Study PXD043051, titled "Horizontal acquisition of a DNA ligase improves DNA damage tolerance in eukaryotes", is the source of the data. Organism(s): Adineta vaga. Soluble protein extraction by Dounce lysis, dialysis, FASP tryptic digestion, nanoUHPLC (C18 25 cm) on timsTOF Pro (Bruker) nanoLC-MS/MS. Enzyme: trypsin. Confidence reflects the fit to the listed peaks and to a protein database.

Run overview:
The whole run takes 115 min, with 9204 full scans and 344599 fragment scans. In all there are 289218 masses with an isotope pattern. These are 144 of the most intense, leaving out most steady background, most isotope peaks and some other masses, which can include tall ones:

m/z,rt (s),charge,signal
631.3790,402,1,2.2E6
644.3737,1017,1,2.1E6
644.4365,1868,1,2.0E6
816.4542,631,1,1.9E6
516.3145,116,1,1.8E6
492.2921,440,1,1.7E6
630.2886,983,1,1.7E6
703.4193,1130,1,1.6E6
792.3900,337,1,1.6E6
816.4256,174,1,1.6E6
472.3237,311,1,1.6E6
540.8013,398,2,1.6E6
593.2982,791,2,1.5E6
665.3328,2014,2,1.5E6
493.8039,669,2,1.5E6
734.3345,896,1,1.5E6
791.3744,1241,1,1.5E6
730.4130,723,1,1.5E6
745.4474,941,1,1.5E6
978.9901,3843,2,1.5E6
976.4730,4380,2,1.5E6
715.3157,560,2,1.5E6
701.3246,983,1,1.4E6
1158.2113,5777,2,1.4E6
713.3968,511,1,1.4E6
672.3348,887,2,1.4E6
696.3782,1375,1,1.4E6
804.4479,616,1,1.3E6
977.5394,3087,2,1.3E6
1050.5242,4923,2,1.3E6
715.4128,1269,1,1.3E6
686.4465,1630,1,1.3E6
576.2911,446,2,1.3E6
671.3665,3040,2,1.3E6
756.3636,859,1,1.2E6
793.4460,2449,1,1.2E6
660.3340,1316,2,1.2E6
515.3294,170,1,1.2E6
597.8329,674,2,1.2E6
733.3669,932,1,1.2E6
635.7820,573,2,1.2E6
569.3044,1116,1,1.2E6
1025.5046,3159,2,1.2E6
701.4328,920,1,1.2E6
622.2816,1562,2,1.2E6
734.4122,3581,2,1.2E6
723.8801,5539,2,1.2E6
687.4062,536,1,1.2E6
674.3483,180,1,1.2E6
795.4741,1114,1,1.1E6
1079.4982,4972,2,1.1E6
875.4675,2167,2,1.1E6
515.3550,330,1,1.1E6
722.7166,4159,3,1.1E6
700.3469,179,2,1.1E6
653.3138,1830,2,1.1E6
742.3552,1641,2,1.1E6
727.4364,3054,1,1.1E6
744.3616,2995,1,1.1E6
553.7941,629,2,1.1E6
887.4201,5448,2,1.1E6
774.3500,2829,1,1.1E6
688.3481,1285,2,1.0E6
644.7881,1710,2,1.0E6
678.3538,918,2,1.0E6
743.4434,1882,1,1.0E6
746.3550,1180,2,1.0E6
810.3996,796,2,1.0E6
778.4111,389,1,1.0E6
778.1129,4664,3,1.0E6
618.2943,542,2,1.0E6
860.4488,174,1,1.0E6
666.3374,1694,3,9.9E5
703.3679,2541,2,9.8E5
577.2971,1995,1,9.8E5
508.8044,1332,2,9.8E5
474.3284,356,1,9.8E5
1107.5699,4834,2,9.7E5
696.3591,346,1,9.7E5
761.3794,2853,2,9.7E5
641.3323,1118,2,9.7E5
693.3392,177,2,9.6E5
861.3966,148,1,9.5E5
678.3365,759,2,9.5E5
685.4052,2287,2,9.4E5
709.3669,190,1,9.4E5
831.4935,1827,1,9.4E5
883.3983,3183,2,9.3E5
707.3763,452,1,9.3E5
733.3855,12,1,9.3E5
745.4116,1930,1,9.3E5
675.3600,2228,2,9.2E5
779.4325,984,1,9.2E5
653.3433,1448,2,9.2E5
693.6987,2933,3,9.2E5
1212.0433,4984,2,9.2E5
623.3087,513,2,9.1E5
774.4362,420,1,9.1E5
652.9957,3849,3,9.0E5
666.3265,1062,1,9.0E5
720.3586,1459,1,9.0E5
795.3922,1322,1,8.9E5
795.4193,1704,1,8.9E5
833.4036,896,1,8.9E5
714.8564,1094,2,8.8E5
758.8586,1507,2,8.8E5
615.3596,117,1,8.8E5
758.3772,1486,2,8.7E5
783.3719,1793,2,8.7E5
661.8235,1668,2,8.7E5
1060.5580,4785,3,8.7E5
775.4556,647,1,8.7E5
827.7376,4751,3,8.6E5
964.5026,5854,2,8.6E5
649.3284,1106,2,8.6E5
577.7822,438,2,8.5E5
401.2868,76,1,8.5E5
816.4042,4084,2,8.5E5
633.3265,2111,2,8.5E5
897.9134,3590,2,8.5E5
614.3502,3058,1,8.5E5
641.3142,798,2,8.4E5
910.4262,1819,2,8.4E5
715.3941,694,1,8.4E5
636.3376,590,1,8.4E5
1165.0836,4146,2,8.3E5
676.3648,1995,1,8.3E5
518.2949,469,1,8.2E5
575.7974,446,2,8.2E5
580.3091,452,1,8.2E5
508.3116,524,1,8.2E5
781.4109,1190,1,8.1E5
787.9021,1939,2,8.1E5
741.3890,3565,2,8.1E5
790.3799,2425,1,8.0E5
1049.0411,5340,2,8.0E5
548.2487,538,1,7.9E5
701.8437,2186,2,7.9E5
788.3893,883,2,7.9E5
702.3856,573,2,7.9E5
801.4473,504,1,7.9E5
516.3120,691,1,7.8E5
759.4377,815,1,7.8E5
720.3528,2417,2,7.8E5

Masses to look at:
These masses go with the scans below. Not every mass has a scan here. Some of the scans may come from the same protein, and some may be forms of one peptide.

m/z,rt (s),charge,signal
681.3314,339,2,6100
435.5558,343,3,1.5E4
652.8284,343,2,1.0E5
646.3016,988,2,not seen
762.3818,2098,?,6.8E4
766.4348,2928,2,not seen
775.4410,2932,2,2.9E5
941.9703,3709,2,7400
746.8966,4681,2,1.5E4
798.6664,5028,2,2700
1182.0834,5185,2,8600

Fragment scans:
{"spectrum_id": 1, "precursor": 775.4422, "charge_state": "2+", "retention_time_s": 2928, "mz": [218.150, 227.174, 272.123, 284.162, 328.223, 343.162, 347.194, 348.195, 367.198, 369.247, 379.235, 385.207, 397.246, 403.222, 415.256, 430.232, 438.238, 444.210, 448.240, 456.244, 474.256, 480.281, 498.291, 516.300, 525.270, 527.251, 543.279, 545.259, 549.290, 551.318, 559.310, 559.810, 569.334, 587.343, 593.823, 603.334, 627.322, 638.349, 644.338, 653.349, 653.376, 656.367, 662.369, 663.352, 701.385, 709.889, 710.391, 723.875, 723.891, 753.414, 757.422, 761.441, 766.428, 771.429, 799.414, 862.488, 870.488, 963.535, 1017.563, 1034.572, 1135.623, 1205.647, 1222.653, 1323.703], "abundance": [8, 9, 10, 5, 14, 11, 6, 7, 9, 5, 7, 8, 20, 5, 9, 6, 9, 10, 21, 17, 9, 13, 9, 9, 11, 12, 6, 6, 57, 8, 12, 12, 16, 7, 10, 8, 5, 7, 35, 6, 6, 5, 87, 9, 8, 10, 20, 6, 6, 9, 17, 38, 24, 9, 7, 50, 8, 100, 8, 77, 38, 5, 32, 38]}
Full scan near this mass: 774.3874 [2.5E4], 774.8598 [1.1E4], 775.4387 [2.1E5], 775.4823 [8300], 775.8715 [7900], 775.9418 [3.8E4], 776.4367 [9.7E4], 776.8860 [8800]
Likeliest peptide: LLTSTATTVITTEAK (0.99)
Peaks accounted for:
ion	m/z
y9	963.535
y6	662.369
y10	1034.572
y5	549.290
y8	862.488
y7	761.441
y13	1323.703
y11	1135.623
y12	1222.653
prec-H2O^2	766.428
y4	448.240
b4-H2O	397.246
y14-NH3^2	710.391
b6-H2O	569.334
b3	328.223
y11-H2O^2 isotope	559.810
y11-H2O^2	559.310
y14-H2O^2	709.889
b4	415.256
b2	227.174
b8-H2O	771.429
b5-H2O	498.291
b5	516.300
y2	218.150
b9-H2O	870.488
b6	587.343
y3	347.194
y13-H2O^2	653.349
y4-H2O	430.232
int(LTST)	403.222

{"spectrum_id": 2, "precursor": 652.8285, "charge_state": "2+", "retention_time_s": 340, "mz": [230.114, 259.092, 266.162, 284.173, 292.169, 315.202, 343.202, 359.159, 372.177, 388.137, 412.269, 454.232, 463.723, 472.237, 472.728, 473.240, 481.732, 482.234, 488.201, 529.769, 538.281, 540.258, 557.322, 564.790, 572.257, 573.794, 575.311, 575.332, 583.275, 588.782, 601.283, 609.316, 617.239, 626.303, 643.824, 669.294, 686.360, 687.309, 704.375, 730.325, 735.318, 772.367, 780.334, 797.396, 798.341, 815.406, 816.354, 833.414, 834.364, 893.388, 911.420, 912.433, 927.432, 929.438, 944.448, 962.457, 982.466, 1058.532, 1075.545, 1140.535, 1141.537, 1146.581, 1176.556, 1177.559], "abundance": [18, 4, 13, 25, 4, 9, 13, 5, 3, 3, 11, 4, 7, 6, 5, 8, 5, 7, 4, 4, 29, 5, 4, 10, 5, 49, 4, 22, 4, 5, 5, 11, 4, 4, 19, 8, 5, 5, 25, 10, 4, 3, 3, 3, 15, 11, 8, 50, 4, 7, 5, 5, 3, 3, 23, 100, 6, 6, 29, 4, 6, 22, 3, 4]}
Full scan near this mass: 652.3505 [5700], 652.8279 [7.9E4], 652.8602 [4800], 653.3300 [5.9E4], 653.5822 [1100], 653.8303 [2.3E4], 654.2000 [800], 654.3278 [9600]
Likeliest peptide: SAAIEEEYKHK (0.99)
Peaks accounted for:
ion	m/z
y7	962.457
y6	833.414
y9^2	573.794
y8^2	538.281
y8	1075.545
y2	284.173
y5	704.375
y7-H2O	944.448
y4	575.332
y9	1146.581
prec-H2O^2	643.824
b3	230.114
y2-H2O	266.162
b4	343.202
y6-H2O	815.406
y10^2	609.316
y3	412.269
y9-H2O^2	564.790
b7	730.325
a4	315.202
b8	893.388
b10-H2O isotope	1141.537
y8-NH3	1058.532
b5	472.237
y7-H2O^2	472.728
y7^2	481.732
b6	601.283
y5-H2O	686.360
b10-H2O	1140.535
b6-H2O	583.275
b5-H2O	454.232
int(EE)	259.092
y8-NH3^2	529.769
y4-H2O	557.322
int(IEE)	372.177
int(EEE)	388.137

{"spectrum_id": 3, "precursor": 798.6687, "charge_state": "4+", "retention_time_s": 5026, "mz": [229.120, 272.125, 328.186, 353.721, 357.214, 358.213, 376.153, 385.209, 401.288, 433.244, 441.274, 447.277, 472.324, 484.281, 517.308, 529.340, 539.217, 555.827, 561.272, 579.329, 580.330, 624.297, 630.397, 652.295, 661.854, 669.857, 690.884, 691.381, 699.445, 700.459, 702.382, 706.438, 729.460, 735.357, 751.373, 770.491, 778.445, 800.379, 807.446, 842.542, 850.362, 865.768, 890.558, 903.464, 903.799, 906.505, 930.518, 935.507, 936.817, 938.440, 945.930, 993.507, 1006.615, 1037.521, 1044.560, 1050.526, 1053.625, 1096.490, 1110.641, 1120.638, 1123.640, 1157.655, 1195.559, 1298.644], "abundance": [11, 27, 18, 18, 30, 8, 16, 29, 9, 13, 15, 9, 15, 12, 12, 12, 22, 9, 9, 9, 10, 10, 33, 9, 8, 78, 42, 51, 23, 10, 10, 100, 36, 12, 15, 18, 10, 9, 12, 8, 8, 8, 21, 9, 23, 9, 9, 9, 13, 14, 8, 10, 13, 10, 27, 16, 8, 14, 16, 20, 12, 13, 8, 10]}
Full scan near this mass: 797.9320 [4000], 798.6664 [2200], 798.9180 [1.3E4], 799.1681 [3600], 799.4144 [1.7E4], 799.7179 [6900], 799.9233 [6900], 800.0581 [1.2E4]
Likeliest peptide: unassigned

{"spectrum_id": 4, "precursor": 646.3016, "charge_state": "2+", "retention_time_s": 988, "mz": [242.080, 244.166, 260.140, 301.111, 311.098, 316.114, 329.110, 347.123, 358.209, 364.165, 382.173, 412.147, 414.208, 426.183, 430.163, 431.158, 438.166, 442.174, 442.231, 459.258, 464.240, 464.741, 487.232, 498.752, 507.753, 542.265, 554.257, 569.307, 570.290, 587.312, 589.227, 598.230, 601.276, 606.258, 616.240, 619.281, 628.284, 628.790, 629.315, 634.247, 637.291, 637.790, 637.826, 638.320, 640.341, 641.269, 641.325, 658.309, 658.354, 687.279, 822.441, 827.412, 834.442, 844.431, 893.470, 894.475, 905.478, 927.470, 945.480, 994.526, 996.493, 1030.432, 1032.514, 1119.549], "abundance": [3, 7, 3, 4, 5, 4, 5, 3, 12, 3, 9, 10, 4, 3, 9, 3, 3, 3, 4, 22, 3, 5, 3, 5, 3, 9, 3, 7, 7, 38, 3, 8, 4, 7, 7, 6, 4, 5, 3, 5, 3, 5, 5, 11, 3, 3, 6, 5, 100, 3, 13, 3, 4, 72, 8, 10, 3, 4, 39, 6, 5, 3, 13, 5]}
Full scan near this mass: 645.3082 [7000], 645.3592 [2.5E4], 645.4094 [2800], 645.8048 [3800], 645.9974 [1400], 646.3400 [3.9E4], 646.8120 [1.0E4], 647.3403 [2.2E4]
Likeliest peptide: GDSSTWAQTNPK (0.75); or something unlisted (0.25)
Peaks accounted for:
ion	m/z
y6	658.354
y7	844.431
y8	945.480
y5	587.312
y4	459.258
y9	1032.514
y3	358.209
b5-H2O	430.163
y5-NH3	570.290
y5-H2O	569.307
y2	244.166
b6-H2O	616.240
y6-NH3	641.325
b6	634.247
prec-NH3^2	637.790
b4-H2O	329.110
y10	1119.549
y4-NH3	442.231
y7-NH3^2	414.208
y8-H2O	927.470
y7-NH3	827.412
b4	347.123
y8-H2O^2	464.240
b7-H2O	687.279
y9-H2O^2	507.753
int(TWAQ)	487.232
b3-H2O	242.080
y6-H2O	640.341
b10-H2O	1030.432
prec-H2O^2	637.291

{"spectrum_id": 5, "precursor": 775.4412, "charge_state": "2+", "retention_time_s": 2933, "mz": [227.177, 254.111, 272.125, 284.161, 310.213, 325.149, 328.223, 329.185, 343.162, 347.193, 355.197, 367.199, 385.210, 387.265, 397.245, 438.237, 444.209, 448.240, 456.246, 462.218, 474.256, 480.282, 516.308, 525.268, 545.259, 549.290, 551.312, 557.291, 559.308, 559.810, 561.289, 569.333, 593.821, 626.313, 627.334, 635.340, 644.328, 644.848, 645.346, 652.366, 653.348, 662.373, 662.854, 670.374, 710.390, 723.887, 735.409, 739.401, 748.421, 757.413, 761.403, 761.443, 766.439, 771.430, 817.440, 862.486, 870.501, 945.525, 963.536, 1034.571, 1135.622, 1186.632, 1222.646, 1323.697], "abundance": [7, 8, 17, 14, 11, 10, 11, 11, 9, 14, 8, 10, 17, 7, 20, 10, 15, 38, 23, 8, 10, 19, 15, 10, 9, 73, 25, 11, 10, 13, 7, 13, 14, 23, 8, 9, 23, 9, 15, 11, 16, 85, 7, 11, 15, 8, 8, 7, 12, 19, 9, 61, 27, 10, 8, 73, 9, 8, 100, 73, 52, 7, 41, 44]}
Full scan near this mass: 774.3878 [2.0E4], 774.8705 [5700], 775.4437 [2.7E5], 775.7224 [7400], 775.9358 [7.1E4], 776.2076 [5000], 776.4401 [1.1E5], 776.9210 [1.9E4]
Same precursor as scan 1 and at about the same time. The peaks in common include scan 1's y6, y7, y8, y9, y10, y11, y12 and y13.
Likeliest peptide: LLTSTATTVITTEAK (0.99)
Peaks accounted for:
ion	m/z
y9	963.536
y6	662.373
y8	862.486
y5	549.290
y10	1034.571
y7	761.443
y11	1135.622
y13	1323.697
y12	1222.646
y4	448.240
prec-H2O^2	766.439
b4-H2O	397.245
y13-H2O^2	653.348
y14-NH3^2	710.390
b5	516.308
y6-NH3	645.346
y3	347.193
b6-H2O	569.333
y11-NH3^2	559.810
b3-H2O	310.213
y3-H2O	329.185
b3	328.223
b7-H2O	670.374
y11-H2O^2	559.308
b8-H2O	771.430
b9-H2O	870.501
y9-H2O	945.525
b2	227.177

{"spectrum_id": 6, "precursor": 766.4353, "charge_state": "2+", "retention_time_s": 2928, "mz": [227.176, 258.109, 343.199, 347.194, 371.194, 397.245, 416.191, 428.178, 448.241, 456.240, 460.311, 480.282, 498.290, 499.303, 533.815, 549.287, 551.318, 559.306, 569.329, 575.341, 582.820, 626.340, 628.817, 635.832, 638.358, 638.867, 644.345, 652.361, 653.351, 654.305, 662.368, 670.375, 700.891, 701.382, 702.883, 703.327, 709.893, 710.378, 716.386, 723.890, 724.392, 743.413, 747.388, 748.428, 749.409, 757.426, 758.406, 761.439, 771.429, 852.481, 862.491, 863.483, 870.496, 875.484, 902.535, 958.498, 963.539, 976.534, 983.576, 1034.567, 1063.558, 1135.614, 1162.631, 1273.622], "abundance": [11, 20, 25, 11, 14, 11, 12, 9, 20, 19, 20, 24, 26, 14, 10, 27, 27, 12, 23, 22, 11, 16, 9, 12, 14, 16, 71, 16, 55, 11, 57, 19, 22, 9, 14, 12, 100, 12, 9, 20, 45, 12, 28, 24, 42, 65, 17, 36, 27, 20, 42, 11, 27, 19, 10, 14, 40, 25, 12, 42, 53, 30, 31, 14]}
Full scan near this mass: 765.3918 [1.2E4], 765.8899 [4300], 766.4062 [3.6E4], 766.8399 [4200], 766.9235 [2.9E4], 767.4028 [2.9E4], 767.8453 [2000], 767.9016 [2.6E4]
Compared with scan 5, the neutral mass is about 18.01 Da lighter. Recurring here: that scan's y4, y5, y6, y7, y8, y9, y10 and y11. Shifted by that mass: scan 5's b5 to 498.290.
Likeliest peptide: LLT[Dehydrated]STATTVITTEAK (0.55); or LLTS[Dehydrated]TATTVITTEAK (0.25); or LLTST[Dehydrated]ATTVITTEAK (0.05)
The peaks do not settle the modification site.
Peaks accounted for (first sequence):
ion	m/z
y14^2	709.893
y13-H2O^2	644.345
prec-H2O^2	757.426
y6	662.368
y13^2	653.351
y10	1034.567
y8	862.491
y9	963.539
y7	761.439
y11	1135.614
b6-H2O	551.318
y5	549.287
b8	771.429
b9	870.496
b5	498.290
b5-H2O	480.282
b6	569.329
y14-H2O^2	700.891
y4	448.241
b9-H2O	852.481
b7	670.375
b7-H2O	652.361
b10	983.576
y11-H2O^2	559.306
b2	227.176
y3	347.194
b4	397.245
y14-NH3^2	701.382

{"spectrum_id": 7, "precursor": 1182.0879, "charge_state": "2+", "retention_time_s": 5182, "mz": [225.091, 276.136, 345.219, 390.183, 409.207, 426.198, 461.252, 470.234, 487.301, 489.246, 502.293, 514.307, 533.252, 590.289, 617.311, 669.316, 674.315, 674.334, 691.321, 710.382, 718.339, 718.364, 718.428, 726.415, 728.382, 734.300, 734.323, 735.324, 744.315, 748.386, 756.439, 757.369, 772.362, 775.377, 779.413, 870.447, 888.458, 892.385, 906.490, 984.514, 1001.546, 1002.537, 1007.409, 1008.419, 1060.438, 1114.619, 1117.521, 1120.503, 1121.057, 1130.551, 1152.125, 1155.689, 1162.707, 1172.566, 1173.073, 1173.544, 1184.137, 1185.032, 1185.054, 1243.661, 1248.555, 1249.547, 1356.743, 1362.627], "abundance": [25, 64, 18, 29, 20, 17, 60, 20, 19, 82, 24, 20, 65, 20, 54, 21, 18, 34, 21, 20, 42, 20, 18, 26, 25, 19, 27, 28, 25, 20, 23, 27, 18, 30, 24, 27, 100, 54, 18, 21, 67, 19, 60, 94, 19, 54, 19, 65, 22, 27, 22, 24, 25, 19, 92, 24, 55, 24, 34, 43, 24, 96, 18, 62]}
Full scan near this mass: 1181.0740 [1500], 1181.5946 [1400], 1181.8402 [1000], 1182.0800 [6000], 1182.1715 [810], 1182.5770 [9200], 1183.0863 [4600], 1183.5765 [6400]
Likeliest peptide: unidentified

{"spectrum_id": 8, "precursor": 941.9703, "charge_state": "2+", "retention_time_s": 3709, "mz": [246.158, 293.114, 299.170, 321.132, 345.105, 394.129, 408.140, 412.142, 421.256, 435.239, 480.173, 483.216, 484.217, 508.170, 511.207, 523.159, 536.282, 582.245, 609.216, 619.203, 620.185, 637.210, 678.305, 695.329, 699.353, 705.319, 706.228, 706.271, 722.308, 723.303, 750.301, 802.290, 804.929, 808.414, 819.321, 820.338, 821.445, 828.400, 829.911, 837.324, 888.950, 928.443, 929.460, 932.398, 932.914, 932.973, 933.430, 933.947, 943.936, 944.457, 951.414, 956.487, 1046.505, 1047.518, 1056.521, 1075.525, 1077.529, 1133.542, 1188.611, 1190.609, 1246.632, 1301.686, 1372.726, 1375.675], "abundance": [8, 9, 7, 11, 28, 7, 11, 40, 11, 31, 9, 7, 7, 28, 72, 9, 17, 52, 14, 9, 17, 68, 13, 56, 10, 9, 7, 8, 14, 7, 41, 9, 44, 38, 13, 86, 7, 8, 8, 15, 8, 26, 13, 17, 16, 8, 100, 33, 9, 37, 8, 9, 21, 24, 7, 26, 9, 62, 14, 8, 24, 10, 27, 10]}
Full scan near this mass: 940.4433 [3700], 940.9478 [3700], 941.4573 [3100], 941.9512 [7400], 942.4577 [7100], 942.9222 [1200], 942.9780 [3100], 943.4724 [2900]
Likeliest peptide: NC[Carbamidomethyl]HVALLFTQYTPYR (0.99)
Peaks accounted for:
ion	m/z
b4	511.207
b6	695.329
b5	582.245
y13^2	804.929
b3	412.142
b7	808.414
y3	435.239
y11	1372.726
y7	928.443
y8	1075.525
y4	536.282
y9	1188.611
b6-NH3	678.305
int(HVAL)	421.256
y5	699.353
y10	1301.686
b3-H2O	394.129
b9	1056.521
a4	483.216

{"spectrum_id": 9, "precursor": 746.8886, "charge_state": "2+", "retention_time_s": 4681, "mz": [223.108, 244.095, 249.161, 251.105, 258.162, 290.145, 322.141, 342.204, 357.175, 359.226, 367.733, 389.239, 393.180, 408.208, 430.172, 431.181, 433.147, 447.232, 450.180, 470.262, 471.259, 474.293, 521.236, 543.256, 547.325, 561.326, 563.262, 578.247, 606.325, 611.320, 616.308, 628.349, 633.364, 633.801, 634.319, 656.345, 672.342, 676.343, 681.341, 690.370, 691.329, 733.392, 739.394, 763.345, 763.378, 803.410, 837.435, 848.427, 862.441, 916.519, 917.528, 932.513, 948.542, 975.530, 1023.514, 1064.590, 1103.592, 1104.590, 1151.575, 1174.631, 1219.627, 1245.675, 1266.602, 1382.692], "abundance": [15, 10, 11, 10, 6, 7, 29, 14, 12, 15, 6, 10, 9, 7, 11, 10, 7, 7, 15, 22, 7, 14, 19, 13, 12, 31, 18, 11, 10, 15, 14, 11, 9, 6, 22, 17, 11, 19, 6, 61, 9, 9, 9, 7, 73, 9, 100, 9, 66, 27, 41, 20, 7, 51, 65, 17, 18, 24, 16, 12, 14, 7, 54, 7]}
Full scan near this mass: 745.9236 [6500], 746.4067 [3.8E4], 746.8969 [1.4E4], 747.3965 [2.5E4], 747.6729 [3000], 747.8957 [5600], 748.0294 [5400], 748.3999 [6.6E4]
Likeliest peptide: ILDQWFESDVIK (0.99)
Peaks accounted for:
ion	m/z
y7	837.435
y8	1023.514
y6	690.370
y10	1266.602
y5	561.326
b4	470.262
b5	656.345
y9	1151.575
y4	474.293
b3	342.204
int(LDQW)	543.256
int(LDQ)	357.175
a5	628.349
int(DQW)	430.172
int(ESDV)	431.181
b6	803.410
y10^2	633.801
y11-H2O^2	681.341

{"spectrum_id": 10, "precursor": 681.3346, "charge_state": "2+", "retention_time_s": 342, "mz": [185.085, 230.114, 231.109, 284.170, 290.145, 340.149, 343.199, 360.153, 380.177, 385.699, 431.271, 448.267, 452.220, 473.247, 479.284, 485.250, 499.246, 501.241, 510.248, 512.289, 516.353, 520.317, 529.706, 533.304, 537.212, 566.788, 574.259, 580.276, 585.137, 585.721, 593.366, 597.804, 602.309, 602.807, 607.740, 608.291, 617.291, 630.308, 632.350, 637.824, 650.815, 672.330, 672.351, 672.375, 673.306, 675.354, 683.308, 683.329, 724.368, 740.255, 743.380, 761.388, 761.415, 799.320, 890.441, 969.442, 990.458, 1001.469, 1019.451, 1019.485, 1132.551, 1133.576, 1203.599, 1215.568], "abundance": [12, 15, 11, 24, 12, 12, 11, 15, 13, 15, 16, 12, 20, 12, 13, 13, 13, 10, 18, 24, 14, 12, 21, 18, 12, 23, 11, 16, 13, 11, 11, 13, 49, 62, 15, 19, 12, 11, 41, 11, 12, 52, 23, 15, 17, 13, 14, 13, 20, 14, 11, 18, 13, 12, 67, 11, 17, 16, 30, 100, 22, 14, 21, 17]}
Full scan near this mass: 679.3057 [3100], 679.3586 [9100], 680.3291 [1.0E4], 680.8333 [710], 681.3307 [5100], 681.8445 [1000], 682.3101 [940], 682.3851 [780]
Against scan 2, this peptide measures about 57.01 Da heavier. Recurring here: that scan's b3, b4 and y2. Moved by the same mass, divided by the ion's charge: that scan's y4 to 632.350, y5 to 761.388, y6 to 890.441, y7 to 1019.485, y7^2 to 510.248.
Likeliest peptide: SAAIEEEYK[Carbamidomethyl]HK (0.70); or something unlisted (0.30)
Peaks accounted for:
ion	m/z
y7	1019.485
y6	890.441
y9^2 isotope	602.807
prec-H2O^2	672.330
y9^2	602.309
y4	632.350
y2	284.170
y8^2	566.788
y8	1132.551
y9	1203.599
b10^2	608.291
y5	761.388
y7^2	510.248
b10	1215.568
y7-H2O	1001.469
b3	230.114
b4	343.199
y5-H2O	743.380
y10^2	637.824
y7-H2O^2	501.241

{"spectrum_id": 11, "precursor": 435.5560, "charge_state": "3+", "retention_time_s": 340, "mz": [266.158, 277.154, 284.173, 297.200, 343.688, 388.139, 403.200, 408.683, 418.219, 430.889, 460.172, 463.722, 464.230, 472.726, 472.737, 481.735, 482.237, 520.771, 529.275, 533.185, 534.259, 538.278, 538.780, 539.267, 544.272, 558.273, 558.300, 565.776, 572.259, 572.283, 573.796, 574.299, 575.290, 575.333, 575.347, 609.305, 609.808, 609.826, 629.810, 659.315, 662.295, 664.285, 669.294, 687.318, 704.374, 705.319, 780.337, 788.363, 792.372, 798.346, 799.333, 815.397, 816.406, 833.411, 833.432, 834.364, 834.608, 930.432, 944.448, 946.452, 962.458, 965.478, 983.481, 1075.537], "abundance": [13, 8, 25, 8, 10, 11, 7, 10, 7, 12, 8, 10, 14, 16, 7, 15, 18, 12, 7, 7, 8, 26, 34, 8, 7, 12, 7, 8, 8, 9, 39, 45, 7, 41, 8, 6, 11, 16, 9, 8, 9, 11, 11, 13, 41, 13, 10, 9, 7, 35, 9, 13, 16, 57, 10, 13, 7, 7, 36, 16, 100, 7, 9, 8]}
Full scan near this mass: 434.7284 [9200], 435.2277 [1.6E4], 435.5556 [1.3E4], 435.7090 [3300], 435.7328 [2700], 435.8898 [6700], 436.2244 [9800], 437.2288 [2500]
Same neutral mass as scan 2, in a different charge state and at about the same time. Recurring here: that scan's y5, y6, y7, y7^2, y8, y8^2, y9^2 and y10^2.
Likeliest peptide: SAAIEEEYKHK (0.99)
Peaks accounted for:
ion	m/z
y7	962.458
y6	833.411
y9^2 isotope	574.299
y4	575.333
y5	704.374
y9^2	573.796
y7-H2O	944.448
y8^2 isotope	538.780
y8^2	538.278
y2	284.173
y7^2 isotope	482.237
y7-H2O^2	472.726
y7^2	481.735
y6-H2O	815.397
int(EYKH)	558.273
int(EEE)	388.139
y5-H2O^2	343.688
y8	1075.537
y8-H2O^2	529.275
y4-NH3	558.300
y10^2	609.305

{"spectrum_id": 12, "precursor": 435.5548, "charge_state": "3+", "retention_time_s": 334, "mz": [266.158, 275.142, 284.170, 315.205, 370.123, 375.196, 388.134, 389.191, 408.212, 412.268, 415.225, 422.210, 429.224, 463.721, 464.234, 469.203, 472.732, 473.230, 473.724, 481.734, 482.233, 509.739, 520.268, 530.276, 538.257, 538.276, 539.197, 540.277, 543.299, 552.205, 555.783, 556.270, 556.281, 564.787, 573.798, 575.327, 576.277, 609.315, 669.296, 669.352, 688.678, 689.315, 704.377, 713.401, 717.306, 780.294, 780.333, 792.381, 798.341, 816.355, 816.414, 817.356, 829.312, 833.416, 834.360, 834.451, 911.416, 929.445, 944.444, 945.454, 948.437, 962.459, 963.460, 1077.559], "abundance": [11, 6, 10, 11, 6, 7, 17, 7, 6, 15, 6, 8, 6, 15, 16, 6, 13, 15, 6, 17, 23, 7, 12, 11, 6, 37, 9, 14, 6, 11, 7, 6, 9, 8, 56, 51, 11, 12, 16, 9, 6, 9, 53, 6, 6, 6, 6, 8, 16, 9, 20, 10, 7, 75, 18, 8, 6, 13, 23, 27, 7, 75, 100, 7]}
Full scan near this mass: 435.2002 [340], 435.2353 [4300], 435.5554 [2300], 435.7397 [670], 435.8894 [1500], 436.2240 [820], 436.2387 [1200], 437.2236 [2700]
The same neutral mass as scan 2, in a different charge state and at about the same time. Shared peaks include that scan's y4, y5, y6, y7, y7^2, y8^2, y9^2 and y10^2.
Likeliest peptide: SAAIEEEYKHK (0.99)
Peaks accounted for:
ion	m/z
y7	962.459
y6	833.416
y9^2	573.798
y5	704.377
y4	575.327
y8^2	538.276
y7-H2O isotope	945.454
y7-H2O	944.444
int(EEE)	388.134
y7^2	481.734
y7-H2O^2 isotope	473.230
y3	412.268
y7-H2O^2	472.732
y10^2	609.315
y2	284.170
y9-H2O^2	564.787
y6-H2O^2	408.212
int(EEE-H2O)	370.123
int(YKH)	429.224

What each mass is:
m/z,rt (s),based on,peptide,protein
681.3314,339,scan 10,SAAIEEEYK[Carbamidomethyl]HK (uncertain),"Uncharacterized protein (A0A819D1N0), if the peptide is right"
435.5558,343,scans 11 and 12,SAAIEEEYKHK,Uncharacterized protein (A0A819D1N0)
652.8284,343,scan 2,SAAIEEEYKHK,Uncharacterized protein (A0A819D1N0)
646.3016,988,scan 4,GDSSTWAQTNPK (uncertain),-
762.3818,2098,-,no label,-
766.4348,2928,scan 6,LLT[Dehydrated]STATTVITTEAK (site uncertain),Uncharacterized protein (A0A819D1N0)
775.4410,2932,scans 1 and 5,LLTSTATTVITTEAK,Uncharacterized protein (A0A819D1N0)
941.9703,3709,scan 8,NC[Carbamidomethyl]HVALLFTQYTPYR,Pyridine nucleotide-disulfide oxidoreductase domain-containing protein 2 (A0A815XKM1)
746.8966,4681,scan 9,ILDQWFESDVIK,Pyridine nucleotide-disulfide oxidoreductase domain-containing protein 2 (A0A815XKM1)
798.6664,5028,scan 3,no label,-
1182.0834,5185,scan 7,no label,-

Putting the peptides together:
- Scans 1, 2, 5, 6, 11 and 12: 2 peptides of Uncharacterized protein (OKA104_LOCUS19710, A0A819D1N0, Adineta steineri). These scans cover residues 102-112 and 194-208 of its 244 residues. Scan 10 may belong here too.
- Scans 8 and 9: 2 peptides of Pyridine nucleotide-disulfide oxidoreductase domain-containing protein 2 (EDS130_LOCUS4170, A0A815XKM1, Adineta ricciae). These scans cover residues 202-213 and 426-440 of its 564 residues.